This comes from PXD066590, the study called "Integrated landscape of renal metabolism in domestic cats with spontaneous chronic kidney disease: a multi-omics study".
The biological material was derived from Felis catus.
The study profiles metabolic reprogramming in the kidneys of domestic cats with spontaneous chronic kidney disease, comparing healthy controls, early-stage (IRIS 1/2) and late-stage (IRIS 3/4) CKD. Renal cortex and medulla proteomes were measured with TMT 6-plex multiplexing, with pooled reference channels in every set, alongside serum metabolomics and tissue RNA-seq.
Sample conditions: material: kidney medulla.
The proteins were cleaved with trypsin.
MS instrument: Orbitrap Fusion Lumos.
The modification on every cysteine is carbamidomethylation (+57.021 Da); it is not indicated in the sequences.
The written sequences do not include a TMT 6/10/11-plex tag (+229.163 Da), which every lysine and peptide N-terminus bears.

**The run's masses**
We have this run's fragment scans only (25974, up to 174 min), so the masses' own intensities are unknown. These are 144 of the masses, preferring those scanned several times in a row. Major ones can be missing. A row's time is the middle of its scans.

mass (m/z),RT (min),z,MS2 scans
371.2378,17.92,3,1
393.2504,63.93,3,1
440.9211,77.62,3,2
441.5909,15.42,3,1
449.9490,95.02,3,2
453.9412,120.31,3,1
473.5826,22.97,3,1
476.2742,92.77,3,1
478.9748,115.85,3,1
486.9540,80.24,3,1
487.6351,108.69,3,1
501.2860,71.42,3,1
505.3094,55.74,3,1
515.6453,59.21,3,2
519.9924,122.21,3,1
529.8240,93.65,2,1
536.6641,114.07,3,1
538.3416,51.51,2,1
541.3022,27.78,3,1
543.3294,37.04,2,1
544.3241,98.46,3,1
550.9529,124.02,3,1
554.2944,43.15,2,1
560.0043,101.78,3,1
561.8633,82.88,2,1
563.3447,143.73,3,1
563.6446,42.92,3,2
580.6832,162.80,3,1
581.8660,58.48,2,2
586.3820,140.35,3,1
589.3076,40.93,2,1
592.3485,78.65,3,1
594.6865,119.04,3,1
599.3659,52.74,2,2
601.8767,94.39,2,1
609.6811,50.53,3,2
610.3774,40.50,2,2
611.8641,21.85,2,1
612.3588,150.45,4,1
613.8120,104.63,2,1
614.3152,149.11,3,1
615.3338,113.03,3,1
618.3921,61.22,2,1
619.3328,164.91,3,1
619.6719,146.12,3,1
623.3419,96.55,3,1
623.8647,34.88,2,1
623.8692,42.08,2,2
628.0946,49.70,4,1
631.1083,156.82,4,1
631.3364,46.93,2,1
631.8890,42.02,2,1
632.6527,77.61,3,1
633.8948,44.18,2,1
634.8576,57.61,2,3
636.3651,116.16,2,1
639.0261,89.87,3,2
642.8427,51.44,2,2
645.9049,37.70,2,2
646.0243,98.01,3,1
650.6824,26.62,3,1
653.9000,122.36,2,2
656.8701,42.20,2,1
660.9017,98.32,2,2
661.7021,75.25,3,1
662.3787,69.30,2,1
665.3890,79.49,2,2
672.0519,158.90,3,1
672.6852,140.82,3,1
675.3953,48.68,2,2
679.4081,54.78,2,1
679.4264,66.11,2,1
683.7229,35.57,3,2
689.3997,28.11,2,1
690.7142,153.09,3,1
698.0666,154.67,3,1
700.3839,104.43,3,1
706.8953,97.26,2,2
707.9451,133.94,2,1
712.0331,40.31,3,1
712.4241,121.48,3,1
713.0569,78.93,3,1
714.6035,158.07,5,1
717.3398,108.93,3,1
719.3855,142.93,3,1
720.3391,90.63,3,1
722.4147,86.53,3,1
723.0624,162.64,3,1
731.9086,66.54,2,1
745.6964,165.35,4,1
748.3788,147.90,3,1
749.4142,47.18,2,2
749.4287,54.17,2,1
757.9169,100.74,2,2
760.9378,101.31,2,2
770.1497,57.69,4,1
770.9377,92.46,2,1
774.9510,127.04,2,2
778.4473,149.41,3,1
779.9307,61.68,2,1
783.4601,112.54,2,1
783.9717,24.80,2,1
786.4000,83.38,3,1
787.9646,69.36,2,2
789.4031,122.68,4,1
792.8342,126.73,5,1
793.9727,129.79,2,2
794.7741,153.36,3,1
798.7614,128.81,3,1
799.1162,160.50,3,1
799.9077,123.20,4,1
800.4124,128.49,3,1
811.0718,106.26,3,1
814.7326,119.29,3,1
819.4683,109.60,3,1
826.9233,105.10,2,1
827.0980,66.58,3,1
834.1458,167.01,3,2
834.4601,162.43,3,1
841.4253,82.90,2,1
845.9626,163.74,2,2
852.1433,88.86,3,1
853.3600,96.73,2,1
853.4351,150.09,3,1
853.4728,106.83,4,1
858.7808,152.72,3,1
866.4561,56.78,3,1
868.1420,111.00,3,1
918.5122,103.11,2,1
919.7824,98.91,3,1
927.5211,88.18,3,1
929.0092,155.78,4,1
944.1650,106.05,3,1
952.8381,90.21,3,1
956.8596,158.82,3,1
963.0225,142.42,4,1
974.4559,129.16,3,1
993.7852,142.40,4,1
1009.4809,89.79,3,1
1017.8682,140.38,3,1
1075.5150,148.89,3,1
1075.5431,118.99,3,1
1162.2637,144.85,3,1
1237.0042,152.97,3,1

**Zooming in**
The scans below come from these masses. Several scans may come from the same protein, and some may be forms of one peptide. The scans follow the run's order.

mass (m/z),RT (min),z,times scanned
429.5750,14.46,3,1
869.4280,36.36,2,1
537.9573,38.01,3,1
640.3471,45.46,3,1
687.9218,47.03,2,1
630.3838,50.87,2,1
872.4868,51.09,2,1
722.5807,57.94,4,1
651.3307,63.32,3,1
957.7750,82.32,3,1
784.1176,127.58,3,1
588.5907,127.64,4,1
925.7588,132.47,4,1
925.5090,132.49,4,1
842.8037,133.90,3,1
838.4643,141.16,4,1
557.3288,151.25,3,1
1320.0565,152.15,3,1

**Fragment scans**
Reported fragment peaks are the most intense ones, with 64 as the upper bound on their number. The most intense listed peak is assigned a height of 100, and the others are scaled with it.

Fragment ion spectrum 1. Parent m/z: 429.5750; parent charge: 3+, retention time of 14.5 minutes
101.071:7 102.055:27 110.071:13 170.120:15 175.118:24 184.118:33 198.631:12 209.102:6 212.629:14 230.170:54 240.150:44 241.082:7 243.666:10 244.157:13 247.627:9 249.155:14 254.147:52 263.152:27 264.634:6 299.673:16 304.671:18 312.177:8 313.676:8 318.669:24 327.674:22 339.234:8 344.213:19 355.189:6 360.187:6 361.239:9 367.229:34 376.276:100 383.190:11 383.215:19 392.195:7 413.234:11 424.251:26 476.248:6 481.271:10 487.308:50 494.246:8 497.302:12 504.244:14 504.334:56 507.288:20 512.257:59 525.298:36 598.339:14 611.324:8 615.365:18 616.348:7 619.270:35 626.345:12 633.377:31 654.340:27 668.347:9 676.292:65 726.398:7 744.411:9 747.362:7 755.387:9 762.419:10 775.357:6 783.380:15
What each peak is: 376.276 = y1 | 504.334 = y2 | 633.377 = y3 | 762.419 = y4 | 367.229 = b1 | 184.118 = b1²⁺ | 424.251 = b2 | 212.629 = b2²⁺ | 525.298 = b3 | 263.152 = b3²⁺ | 654.340 = b4 | 327.674 = b4²⁺ | 783.380 = b5 | 392.195 = b5²⁺ | 487.308 = y2-NH3 | 244.157 = y2-NH3²⁺ | 615.365 = y3-H2O | 616.348 = y3-NH3 | 744.411 = y4-H2O | 507.288 = b3-H2O | 254.147 = b3-H2O²⁺ | 318.669 = b4-H2O²⁺ | 383.190 = b5-H2O²⁺ | 339.234 = a1 | 497.302 = a3 | 626.345 = a4 | 755.387 = a5 | 101.071 = Q immonium | 102.055 = E immonium | 110.071 = H immonium | 230.170 = whole tag
Assignment: HGTEEQK
Probability correct: 99%

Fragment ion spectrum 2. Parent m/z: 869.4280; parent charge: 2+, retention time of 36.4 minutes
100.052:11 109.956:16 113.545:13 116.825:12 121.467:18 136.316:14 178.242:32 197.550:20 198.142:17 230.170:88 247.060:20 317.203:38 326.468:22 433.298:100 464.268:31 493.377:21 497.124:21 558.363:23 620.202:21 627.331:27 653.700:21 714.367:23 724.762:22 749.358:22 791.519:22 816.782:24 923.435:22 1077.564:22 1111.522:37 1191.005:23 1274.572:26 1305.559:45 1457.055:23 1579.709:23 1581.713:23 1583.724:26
What each peak is: 433.298 = y2 | 923.435 = y6 | 1111.522 = y8 | 1274.572 = y9 | 317.203 = b1 | 464.268 = b2 | 627.331 = b3 | 714.367 = b4 | 1305.559 = b9 | 230.170 = whole tag
Assignment: SFYSTCQSDGK
Probability correct: 99%

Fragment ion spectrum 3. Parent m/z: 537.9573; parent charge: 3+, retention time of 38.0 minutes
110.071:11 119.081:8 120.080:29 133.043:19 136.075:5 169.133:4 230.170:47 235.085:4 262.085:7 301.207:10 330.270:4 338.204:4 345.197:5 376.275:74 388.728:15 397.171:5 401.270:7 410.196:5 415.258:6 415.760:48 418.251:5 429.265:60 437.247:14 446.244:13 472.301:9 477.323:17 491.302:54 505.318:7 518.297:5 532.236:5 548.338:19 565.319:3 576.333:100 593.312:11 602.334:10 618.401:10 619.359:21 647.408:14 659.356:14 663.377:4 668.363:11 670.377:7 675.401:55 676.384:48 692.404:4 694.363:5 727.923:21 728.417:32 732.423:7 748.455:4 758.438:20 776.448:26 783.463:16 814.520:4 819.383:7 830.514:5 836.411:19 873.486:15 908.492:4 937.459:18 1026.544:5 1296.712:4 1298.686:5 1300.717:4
What each peak is: 376.275 = y1 | 491.302 = y2 | 619.359 = y3 | 676.384 = y4 | 836.411 = y5 | 937.459 = y6 | 301.207 = b1 | 429.265 = b2 | 576.333 = b3 | 675.401 = b4 | 776.448 = b5 | 602.334 = y3-NH3 | 659.356 = y4-NH3 | 819.383 = y5-NH3 | 410.196 = y5-NH3²⁺ | 758.438 = b5-H2O | 401.270 = a2 | 548.338 = a3 | 647.408 = a4 | 748.455 = a5 | 262.085 = int TC | 120.080 = F immonium | 133.043 = C(cam) immonium | 230.170 = whole tag
Assignment: AQFVTCGQDK
Probability correct: 99%
Apparently also in the isolation window: KGADIMYK, 3+, precursor 538.33. Ions: 670.377 = y3 | 783.463 = y4 | 830.514 = b4 | 1026.544 = y7

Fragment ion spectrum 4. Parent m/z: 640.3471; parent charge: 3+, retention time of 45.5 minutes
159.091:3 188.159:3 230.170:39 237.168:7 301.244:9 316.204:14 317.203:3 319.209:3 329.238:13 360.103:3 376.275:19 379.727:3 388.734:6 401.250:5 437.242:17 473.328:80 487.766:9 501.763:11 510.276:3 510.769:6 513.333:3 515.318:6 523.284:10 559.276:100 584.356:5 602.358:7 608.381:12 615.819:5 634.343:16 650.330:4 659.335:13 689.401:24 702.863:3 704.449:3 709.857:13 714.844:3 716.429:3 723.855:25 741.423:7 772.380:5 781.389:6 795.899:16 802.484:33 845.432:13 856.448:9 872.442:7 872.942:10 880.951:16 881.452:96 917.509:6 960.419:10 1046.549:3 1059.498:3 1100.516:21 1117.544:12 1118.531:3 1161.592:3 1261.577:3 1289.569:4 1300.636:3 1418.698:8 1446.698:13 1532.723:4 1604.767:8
What each peak is: 376.275 = y1 | 473.328 = y2 | 237.168 = y2²⁺ | 689.401 = y4 | 802.484 = y5 | 917.509 = y6 | 1046.549 = y7 | 1161.592 = y8 | 702.863 = y10²⁺ | 795.899 = y11²⁺ | 329.238 = b1 | 515.318 = b2 | 379.727 = b4²⁺ | 437.242 = b5²⁺ | 501.763 = b6²⁺ | 1117.544 = b7 | 559.276 = b7²⁺ | 615.819 = b8²⁺ | 659.335 = b9²⁺ | 1446.698 = b10 | 723.855 = b10²⁺ | 772.380 = b11²⁺ | 584.356 = y3-H2O | 741.423 = b4-NH3 | 856.448 = b5-NH3 | 1100.516 = b7-NH3 | 1300.636 = b9-NH3 | 650.330 = b9-H2O²⁺ | 714.844 = b10-H2O²⁺ | 301.244 = a1 | 634.343 = prec-H2O³⁺ | 360.103 = int DED | 159.091 = W immonium | 230.170 = whole tag
Assignment: VWSRDEDISEPK
Probability correct: 99%

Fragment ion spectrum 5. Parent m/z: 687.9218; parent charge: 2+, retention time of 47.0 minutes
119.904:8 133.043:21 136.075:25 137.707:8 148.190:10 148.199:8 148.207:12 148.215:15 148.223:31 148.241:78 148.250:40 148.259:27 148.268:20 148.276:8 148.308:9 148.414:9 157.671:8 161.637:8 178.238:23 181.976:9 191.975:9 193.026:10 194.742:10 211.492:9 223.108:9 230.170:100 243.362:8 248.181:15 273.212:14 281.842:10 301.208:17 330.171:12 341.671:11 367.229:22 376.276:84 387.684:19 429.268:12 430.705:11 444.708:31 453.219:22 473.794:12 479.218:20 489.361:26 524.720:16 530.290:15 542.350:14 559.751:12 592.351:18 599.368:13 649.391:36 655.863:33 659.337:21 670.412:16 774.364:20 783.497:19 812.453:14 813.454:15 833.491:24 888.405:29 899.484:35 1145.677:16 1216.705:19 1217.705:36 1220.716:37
What each peak is: 376.276 = y1 | 592.351 = y3 | 833.491 = y6 | 473.794 = y7²⁺ | 301.208 = b1 | 429.268 = b2 | 542.350 = b3 | 599.368 = b4 | 670.412 = b5 | 783.497 = b6 | 273.212 = a1 | 230.170 = whole tag
Assignment: AQLGAISEK
Probability correct: 99%

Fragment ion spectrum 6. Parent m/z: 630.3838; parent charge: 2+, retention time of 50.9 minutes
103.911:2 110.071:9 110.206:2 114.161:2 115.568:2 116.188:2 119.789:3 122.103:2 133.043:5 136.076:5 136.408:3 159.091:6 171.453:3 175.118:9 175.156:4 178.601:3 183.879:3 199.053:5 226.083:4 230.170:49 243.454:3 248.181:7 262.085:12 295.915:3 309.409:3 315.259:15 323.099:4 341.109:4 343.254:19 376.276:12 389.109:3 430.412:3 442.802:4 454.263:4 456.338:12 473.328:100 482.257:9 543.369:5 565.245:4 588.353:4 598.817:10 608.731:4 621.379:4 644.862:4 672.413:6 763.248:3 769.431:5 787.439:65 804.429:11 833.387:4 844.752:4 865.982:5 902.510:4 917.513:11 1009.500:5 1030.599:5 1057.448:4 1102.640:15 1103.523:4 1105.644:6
What each peak is: 376.276 = y1 | 473.328 = y2 | 588.353 = y3 | 804.429 = y5 | 917.513 = y6 | 343.254 = b1 | 456.338 = b2 | 543.369 = b3 | 672.413 = b4 | 787.439 = b5 | 769.431 = b5-H2O | 315.259 = a1 | 621.379 = prec-H2O²⁺ | 230.170 = whole tag
Assignment: ILSEDPK
Probability correct: 98%

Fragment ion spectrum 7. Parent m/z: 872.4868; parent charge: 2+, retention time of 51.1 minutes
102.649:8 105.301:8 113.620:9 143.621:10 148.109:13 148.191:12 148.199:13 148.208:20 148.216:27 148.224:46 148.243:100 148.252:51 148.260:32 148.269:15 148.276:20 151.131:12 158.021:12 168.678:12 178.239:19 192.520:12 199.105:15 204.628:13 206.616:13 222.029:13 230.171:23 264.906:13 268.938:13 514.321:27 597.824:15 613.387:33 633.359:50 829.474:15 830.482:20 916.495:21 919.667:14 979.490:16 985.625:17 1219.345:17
What each peak is: 633.359 = y3 | 829.474 = b6 | 230.171 = whole tag
Assignment: MQVIGAGPQCPK
Probability correct: 40%
Alternative assignments: other (60%)

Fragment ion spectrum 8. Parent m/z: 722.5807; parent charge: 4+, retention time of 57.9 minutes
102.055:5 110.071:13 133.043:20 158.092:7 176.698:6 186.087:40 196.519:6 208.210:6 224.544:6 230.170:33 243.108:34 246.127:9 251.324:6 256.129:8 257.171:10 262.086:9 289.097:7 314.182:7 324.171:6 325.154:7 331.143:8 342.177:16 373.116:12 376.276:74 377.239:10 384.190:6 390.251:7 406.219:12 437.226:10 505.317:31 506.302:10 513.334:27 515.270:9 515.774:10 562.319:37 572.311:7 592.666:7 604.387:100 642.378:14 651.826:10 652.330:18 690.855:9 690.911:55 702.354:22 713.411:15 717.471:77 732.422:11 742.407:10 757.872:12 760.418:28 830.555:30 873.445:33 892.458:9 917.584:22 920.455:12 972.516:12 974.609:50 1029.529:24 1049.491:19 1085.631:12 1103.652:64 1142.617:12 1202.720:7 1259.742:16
What each peak is: 376.276 = y1 | 513.334 = y2 | 257.171 = y2²⁺ | 642.378 = y3 | 713.411 = y4 | 873.445 = y5 | 437.226 = y5²⁺ | 972.516 = y6 | 1029.529 = y7 | 515.270 = y7²⁺ | 1142.617 = y8 | 651.826 = y9²⁺ | 702.354 = y10²⁺ | 377.239 = b1 | 562.319 = b3 | 760.418 = b5 | 920.455 = b6 | 1049.491 = b7 | 757.872 = y11-NH3²⁺ | 742.407 = b5-H2O | 732.422 = a5 | 892.458 = a6 | 256.129 = int GPT | 331.143 = int CLG | 384.190 = int QGPT | 102.055 = E immonium | 110.071 = H immonium | 133.043 = C(cam) immonium | 230.170 = whole tag | 515.774 = y7²⁺ isotope
Assignment: FQGPTCEM(+15.99)CQTCLGVCAEHK
Probability correct: 99%

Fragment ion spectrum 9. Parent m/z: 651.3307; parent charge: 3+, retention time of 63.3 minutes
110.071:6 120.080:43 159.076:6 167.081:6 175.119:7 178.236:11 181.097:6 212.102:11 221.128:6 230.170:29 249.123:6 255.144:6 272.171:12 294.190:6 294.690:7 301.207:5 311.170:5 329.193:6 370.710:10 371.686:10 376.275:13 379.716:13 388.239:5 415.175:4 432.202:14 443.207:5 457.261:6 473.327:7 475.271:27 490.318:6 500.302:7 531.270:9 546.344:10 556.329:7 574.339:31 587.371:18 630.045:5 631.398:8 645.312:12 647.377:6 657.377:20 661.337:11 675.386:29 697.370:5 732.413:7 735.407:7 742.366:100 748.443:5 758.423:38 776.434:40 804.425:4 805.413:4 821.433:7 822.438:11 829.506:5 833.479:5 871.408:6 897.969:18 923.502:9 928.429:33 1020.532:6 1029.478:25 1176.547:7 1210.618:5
What each peak is: 175.119 = y1 | 272.171 = y2 | 432.202 = y3 | 531.270 = y4 | 645.312 = y5 | 742.366 = y6 | 371.686 = y6²⁺ | 871.408 = y7 | 928.429 = y8 | 1029.478 = y9 | 1176.547 = y10 | 301.207 = b1 | 388.239 = b2 | 475.271 = b3 | 574.339 = b4 | 675.386 = b5 | 776.434 = b6 | 923.502 = b7 | 1210.618 = b10 | 255.144 = y2-NH3 | 415.175 = y3-NH3 | 457.261 = b3-H2O | 556.329 = b4-H2O | 657.377 = b5-H2O | 758.423 = b6-H2O | 546.344 = a4 | 748.443 = a6 | 159.076 = int TG | 212.102 = int PN | 221.128 = int TF-CO | 249.123 = int TF | 311.170 = int PNV | 120.080 = F immonium | 230.170 = whole tag
Assignment: ASSVTTFTGEPNVCPR
Probability correct: 99%

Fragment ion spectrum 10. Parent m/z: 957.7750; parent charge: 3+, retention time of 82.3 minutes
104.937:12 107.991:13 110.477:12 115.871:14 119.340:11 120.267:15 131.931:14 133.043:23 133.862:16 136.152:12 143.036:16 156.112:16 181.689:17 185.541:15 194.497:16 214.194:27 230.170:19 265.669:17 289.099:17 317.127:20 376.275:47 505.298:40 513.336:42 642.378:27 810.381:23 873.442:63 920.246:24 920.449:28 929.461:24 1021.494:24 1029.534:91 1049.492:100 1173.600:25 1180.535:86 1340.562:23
Against scan 8, this peptide measures about 15.99 Da lighter. The peaks in common include scan 8's b6, b7, y1, y2, y3, y5 and y7.
What each peak is: 376.275 = y1 | 513.336 = y2 | 642.378 = y3 | 873.442 = y5 | 1029.534 = y7 | 505.298 = b2 | 920.449 = b6 | 1049.492 = b7 | 1180.535 = b8 | 1340.562 = b9 | 1021.494 = a7 | 289.099 = int CQ | 317.127 = int GVC | 133.043 = C(cam) immonium | 230.170 = whole tag
Assignment: FQGPTCEMCQTCLGVCAEHK
Probability correct: 99%

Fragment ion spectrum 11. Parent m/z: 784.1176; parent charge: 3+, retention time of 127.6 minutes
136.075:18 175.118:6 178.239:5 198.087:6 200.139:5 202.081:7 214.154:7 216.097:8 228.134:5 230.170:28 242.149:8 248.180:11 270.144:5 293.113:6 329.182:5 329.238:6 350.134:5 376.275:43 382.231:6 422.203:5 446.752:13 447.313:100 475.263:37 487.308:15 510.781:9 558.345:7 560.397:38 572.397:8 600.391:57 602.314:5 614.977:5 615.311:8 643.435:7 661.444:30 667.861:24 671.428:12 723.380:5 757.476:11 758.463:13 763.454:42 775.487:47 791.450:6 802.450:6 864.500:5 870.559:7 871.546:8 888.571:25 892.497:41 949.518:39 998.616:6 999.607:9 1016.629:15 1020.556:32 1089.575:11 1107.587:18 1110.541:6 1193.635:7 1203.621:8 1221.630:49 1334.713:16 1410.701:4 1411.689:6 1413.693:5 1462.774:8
What each peak is: 376.275 = y1 | 447.313 = y2 | 560.397 = y3 | 661.444 = y4 | 775.487 = y5 | 888.571 = y6 | 1016.629 = y7 | 329.238 = b1 | 487.308 = b3 | 600.391 = b4 | 763.454 = b5 | 892.497 = b6 | 949.518 = b7 | 1020.556 = b8 | 1107.587 = b9 | 1221.630 = b10 | 1334.713 = b11 | 1462.774 = b12 | 643.435 = y4-H2O | 757.476 = y5-H2O | 758.463 = y5-NH3 | 870.559 = y6-H2O | 871.546 = y6-NH3 | 998.616 = y7-H2O | 999.607 = y7-NH3 | 1089.575 = b9-H2O | 1203.621 = b10-H2O | 572.397 = a4 | 864.500 = a6 | 1193.635 = a10 | 198.087 = int NT-H2O | 200.139 = int NI-CO | 202.081 = int SN | 214.154 = int IQ-CO | 216.097 = int NT | 228.134 = int NI | 242.149 = int IQ | 293.113 = int YE | 329.182 = int LNT | 350.134 = int YEG | 136.075 = Y immonium | 230.170 = whole tag
Assignment: VGTIYEGASNIQLNTIAK
Probability correct: 99%

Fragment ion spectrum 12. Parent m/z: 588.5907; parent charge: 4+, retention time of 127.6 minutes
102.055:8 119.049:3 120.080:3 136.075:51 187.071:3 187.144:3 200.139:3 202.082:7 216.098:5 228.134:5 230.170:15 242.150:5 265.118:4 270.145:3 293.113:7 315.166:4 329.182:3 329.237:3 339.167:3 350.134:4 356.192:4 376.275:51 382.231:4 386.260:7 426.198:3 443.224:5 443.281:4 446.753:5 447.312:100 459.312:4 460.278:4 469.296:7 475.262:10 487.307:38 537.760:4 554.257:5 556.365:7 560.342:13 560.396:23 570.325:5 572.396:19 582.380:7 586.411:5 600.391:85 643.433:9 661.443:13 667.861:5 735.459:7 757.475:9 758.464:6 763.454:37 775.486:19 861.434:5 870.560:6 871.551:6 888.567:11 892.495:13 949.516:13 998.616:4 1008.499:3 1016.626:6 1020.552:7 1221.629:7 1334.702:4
What each peak is: 376.275 = y1 | 447.312 = y2 | 560.396 = y3 | 661.443 = y4 | 775.486 = y5 | 888.567 = y6 | 1016.626 = y7 | 329.237 = b1 | 386.260 = b2 | 487.307 = b3 | 600.391 = b4 | 763.454 = b5 | 892.495 = b6 | 949.516 = b7 | 1020.552 = b8 | 1221.629 = b10 | 1334.702 = b11 | 643.433 = y4-H2O | 757.475 = y5-H2O | 758.464 = y5-NH3 | 870.560 = y6-H2O | 871.551 = y6-NH3 | 998.616 = y7-H2O | 469.296 = b3-H2O | 582.380 = b4-H2O | 459.312 = a3 | 572.396 = a4 | 735.459 = a5 | 187.071 = int EG | 200.139 = int NI-CO | 202.082 = int SN | 216.098 = int NT | 228.134 = int NI | 242.150 = int IQ | 265.118 = int YE-CO | 293.113 = int YE | 315.166 = int SNI | 329.182 = int LNT | 350.134 = int YEG | 356.192 = int NIQ | 443.224 = int SNIQ | 102.055 = E immonium | 136.075 = Y immonium | 230.170 = whole tag
Assignment: VGTIYEGASNIQLNTIAK selected as M+1
Probability correct: 99%

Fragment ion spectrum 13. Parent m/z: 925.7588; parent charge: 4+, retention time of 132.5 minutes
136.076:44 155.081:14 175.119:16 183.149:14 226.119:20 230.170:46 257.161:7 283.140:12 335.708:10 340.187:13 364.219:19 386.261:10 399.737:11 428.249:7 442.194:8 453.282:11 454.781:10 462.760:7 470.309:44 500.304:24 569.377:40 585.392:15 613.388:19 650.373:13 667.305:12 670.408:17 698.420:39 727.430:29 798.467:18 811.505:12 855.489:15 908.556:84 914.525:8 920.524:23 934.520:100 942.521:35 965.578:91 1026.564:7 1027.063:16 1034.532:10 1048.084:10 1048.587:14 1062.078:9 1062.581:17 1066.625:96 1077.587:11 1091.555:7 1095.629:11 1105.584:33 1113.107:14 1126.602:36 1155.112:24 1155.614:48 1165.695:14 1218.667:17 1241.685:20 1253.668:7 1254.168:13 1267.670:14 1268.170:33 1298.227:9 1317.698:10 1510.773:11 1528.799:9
What each peak is: 175.119 = y1 | 470.309 = y4 | 569.377 = y5 | 698.420 = y6 | 811.505 = y7 | 908.556 = y8 | 454.781 = y8²⁺ | 965.578 = y9 | 1066.625 = y10 | 1165.695 = y11 | 386.261 = b2 | 500.304 = b3 | 613.388 = b4 | 670.408 = b5 | 727.430 = b6 | 798.467 = b7 | 855.489 = b8 | 942.521 = b9 | 1105.584 = b10 | 1218.667 = b11 | 1510.773 = b13 | 934.520 = b14²⁺ | 1026.564 = b16²⁺ | 1062.078 = b17²⁺ | 1126.602 = b18²⁺ | 1155.112 = b19²⁺ | 1267.670 = b21²⁺ | 257.161 = y2-NH3 | 453.282 = y4-NH3 | 585.392 = a4 | 914.525 = a9 | 1077.587 = a10 | 155.081 = int GP | 226.119 = int PQ | 283.140 = int GPQ | 340.187 = int PIE | 442.194 = int PSAEG | 650.373 = int YEK | 136.076 = Y immonium | 230.170 = whole tag | 1027.063 = b16²⁺ isotope | 1062.581 = b17²⁺ isotope | 1155.614 = b19²⁺ isotope | 1268.170 = b21²⁺ isotope
Assignment: GVNIGGAGSYIYEKPSAEGPQVTGPIEVPVVR selected as M+1
Probability correct: 85%
Alternative assignments: other (15%)

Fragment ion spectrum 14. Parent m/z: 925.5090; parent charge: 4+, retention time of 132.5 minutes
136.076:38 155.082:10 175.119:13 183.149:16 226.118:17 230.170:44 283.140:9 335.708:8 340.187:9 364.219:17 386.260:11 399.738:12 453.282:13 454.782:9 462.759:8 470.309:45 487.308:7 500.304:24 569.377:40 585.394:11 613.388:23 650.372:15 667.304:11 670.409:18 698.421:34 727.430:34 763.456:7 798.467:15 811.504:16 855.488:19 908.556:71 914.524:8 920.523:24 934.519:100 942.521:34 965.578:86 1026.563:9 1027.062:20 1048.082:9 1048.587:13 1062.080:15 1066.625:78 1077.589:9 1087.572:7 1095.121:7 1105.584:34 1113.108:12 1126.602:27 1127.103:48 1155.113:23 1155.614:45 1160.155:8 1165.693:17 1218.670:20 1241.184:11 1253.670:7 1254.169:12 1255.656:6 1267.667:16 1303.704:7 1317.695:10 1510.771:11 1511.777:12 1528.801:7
What each peak is: 175.119 = y1 | 470.309 = y4 | 569.377 = y5 | 698.421 = y6 | 811.504 = y7 | 908.556 = y8 | 454.782 = y8²⁺ | 965.578 = y9 | 1066.625 = y10 | 1165.693 = y11 | 1095.121 = y19²⁺ | 1241.184 = y21²⁺ | 386.260 = b2 | 500.304 = b3 | 613.388 = b4 | 670.409 = b5 | 727.430 = b6 | 798.467 = b7 | 855.488 = b8 | 942.521 = b9 | 1105.584 = b10 | 1218.670 = b11 | 1510.771 = b13 | 934.519 = b14²⁺ | 1026.563 = b16²⁺ | 1062.080 = b17²⁺ | 1126.602 = b18²⁺ | 1155.113 = b19²⁺ | 1267.667 = b21²⁺ | 453.282 = y4-NH3 | 1087.572 = b10-H2O | 585.394 = a4 | 914.524 = a9 | 1077.589 = a10 | 155.082 = int GP | 226.118 = int PQ | 283.140 = int GPQ | 340.187 = int PIE | 487.308 = int EK | 650.372 = int YEK | 763.456 = int IYEK | 136.076 = Y immonium | 230.170 = whole tag | 1027.062 = b16²⁺ isotope | 1127.103 = b18²⁺ isotope | 1155.614 = b19²⁺ isotope | 1511.777 = b13 isotope
Assignment: GVNIGGAGSYIYEKPSAEGPQVTGPIEVPVVR
Probability correct: 99%

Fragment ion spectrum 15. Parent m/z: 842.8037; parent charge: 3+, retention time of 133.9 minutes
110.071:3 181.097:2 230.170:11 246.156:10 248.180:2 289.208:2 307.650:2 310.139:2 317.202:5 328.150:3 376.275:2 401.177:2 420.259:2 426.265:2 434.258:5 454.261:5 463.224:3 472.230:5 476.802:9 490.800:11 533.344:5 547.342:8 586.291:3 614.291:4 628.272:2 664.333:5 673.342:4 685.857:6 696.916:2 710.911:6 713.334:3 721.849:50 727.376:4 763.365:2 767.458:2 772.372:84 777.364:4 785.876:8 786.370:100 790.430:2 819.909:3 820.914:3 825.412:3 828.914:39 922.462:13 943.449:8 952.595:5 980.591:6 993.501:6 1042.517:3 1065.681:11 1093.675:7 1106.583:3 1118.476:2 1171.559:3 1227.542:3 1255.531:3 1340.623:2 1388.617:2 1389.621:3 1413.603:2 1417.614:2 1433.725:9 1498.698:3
What each peak is: 246.156 = y2 | 181.097 = y3²⁺ | 825.412 = y7 | 922.462 = y8 | 993.501 = y9 | 1106.583 = y10 | 1433.725 = y13 | 434.258 = b6²⁺ | 980.591 = b7 | 490.800 = b7²⁺ | 1093.675 = b8 | 547.342 = b8²⁺ | 710.911 = b11²⁺ | 767.458 = b12²⁺ | 426.265 = b2-NH3 | 952.595 = a7 | 1065.681 = a8 | 230.170 = whole tag
Assignment: GRPVPMLIPTELAPTYSLDAR
Probability correct: 90%

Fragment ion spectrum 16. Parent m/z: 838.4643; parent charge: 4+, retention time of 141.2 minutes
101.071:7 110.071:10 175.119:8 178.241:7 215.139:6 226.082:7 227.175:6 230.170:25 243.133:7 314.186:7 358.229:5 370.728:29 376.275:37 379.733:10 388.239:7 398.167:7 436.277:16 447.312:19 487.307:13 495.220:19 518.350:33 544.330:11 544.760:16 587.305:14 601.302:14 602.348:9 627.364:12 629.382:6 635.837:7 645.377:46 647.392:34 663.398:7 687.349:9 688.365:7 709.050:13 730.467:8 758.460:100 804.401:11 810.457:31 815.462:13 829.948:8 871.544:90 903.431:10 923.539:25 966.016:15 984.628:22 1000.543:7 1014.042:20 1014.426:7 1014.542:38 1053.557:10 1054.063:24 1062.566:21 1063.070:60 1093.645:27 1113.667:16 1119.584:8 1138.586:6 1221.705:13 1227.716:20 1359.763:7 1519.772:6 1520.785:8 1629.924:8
What each peak is: 376.275 = y1 | 447.312 = y2 | 518.350 = y3 | 647.392 = y4 | 810.457 = y5 | 923.539 = y6 | 1093.645 = y8 | 1221.705 = y9 | 1629.924 = y13 | 815.462 = y13²⁺ | 1014.042 = y17²⁺ | 1062.566 = y18²⁺ | 1119.584 = y19²⁺ | 388.239 = b2 | 487.307 = b3 | 544.330 = b4 | 645.377 = b5 | 758.460 = b6 | 871.544 = b7 | 984.628 = b8 | 1113.667 = b9 | 1227.716 = b10 | 629.382 = y4-H2O | 602.348 = y9-H2O²⁺ | 1053.557 = y18-H2O²⁺ | 1054.063 = y18-NH3²⁺ | 627.364 = b5-H2O | 730.467 = a6 | 215.139 = int TL | 227.175 = int LL | 243.133 = int LE | 398.167 = int PGQN(+0.98) | 495.220 = int PPGQN(+0.98) | 101.071 = Q immonium | 110.071 = H immonium | 230.170 = whole tag | 1014.542 = y17²⁺ isotope
Assignment: GTVGTLLLENPPGQN(+0.98)GLTHQGLLYEAAK
Probability correct: 85%
Alternative assignments: other (15%)

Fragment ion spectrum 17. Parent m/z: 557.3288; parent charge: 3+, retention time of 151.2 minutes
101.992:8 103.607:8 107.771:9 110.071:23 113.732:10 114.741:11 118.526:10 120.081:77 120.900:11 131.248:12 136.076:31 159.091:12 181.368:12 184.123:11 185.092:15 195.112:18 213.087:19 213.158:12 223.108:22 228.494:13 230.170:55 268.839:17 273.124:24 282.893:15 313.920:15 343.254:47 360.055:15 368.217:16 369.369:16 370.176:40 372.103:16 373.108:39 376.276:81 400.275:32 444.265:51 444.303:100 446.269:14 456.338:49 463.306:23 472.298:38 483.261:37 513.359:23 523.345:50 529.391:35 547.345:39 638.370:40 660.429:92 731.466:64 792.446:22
What each peak is: 376.276 = y1 | 523.345 = y2 | 638.370 = y3 | 368.217 = y4²⁺ | 792.446 = y5 | 400.275 = b2 | 547.345 = b3 | 660.429 = b4 | 731.466 = b5 | 120.081 = F immonium | 230.170 = whole tag
Assignment: GIFLAFGPDFK
Probability correct: 98%

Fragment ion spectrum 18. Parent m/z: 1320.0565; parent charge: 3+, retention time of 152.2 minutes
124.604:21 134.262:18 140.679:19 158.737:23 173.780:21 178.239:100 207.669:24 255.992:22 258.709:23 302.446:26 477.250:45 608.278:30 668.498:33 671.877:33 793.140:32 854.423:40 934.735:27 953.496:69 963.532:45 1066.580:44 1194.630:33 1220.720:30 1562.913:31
What each peak is: 1220.720 = y9 | 1562.913 = y13 | 963.532 = y16²⁺ | 854.423 = b5 | 953.496 = b6 | 1066.580 = b7 | 1194.630 = b9
Assignment: AFYENVLGAQVSEVVPVPEHGVSVVFVNLGNTK selected as M+1
Probability correct: 60%
Alternative assignments: other (40%)

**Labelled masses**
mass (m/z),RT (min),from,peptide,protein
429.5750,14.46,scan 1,HGTEEQK,ACADSB
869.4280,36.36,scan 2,SFYSTCQSDGK,C1S
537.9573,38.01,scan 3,AQFVTCGQDK,EML2
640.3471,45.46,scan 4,VWSRDEDISEPK,GSTK1
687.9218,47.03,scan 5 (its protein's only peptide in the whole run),AQLGAISEK,EARS2 (rests on one peptide)
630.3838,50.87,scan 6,ILSEDPK,MCEE
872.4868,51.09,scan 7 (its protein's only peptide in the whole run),MQVIGAGPQCPK (only a guess),"CXCL6, if the peptide is right (rests on one peptide)"
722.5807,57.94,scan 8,FQGPTCEM(+15.99)CQTCLGVCAEHK,ITGB1
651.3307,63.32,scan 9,ASSVTTFTGEPNVCPR,CRIP2
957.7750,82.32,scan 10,FQGPTCEMCQTCLGVCAEHK,ITGB1
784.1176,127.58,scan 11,VGTIYEGASNIQLNTIAK,ACADSB
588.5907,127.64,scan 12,VGTIYEGASNIQLNTIAK selected as M+1,ACADSB
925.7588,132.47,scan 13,GVNIGGAGSYIYEKPSAEGPQVTGPIEVPVVR selected as M+1,CRIP2
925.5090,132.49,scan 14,GVNIGGAGSYIYEKPSAEGPQVTGPIEVPVVR,CRIP2
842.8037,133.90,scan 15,GRPVPMLIPTELAPTYSLDAR,EML2
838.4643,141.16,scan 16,GTVGTLLLENPPGQN(+0.98)GLTHQGLLYEAAK,IARS1
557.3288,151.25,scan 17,GIFLAFGPDFK,ENPP6
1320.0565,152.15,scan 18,AFYENVLGAQVSEVVPVPEHGVSVVFVNLGNTK selected as M+1 (uncertain),"MCEE, if the peptide is right"

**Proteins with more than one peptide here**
- Scans 1, 11 and 12: 2 peptides of Short/branched chain specific acyl-CoA dehydrogenase, mitochondrial (ACADSB, A0ABI7X857). These scans cover residues 189-195 and 445-462 of its 468 residues.
- Scans 3 and 15: 2 peptides of EMAP like 2 (EML2, A0ABI8AKQ9). These scans cover residues 227-247 and 590-599 of its 819 residues.
- Scans 9, 13 and 14: 2 peptides of Cysteine-rich protein 2 (CRIP2, A0ABI7X408). These scans cover residues 57-88 and 104-119 of its 199 residues.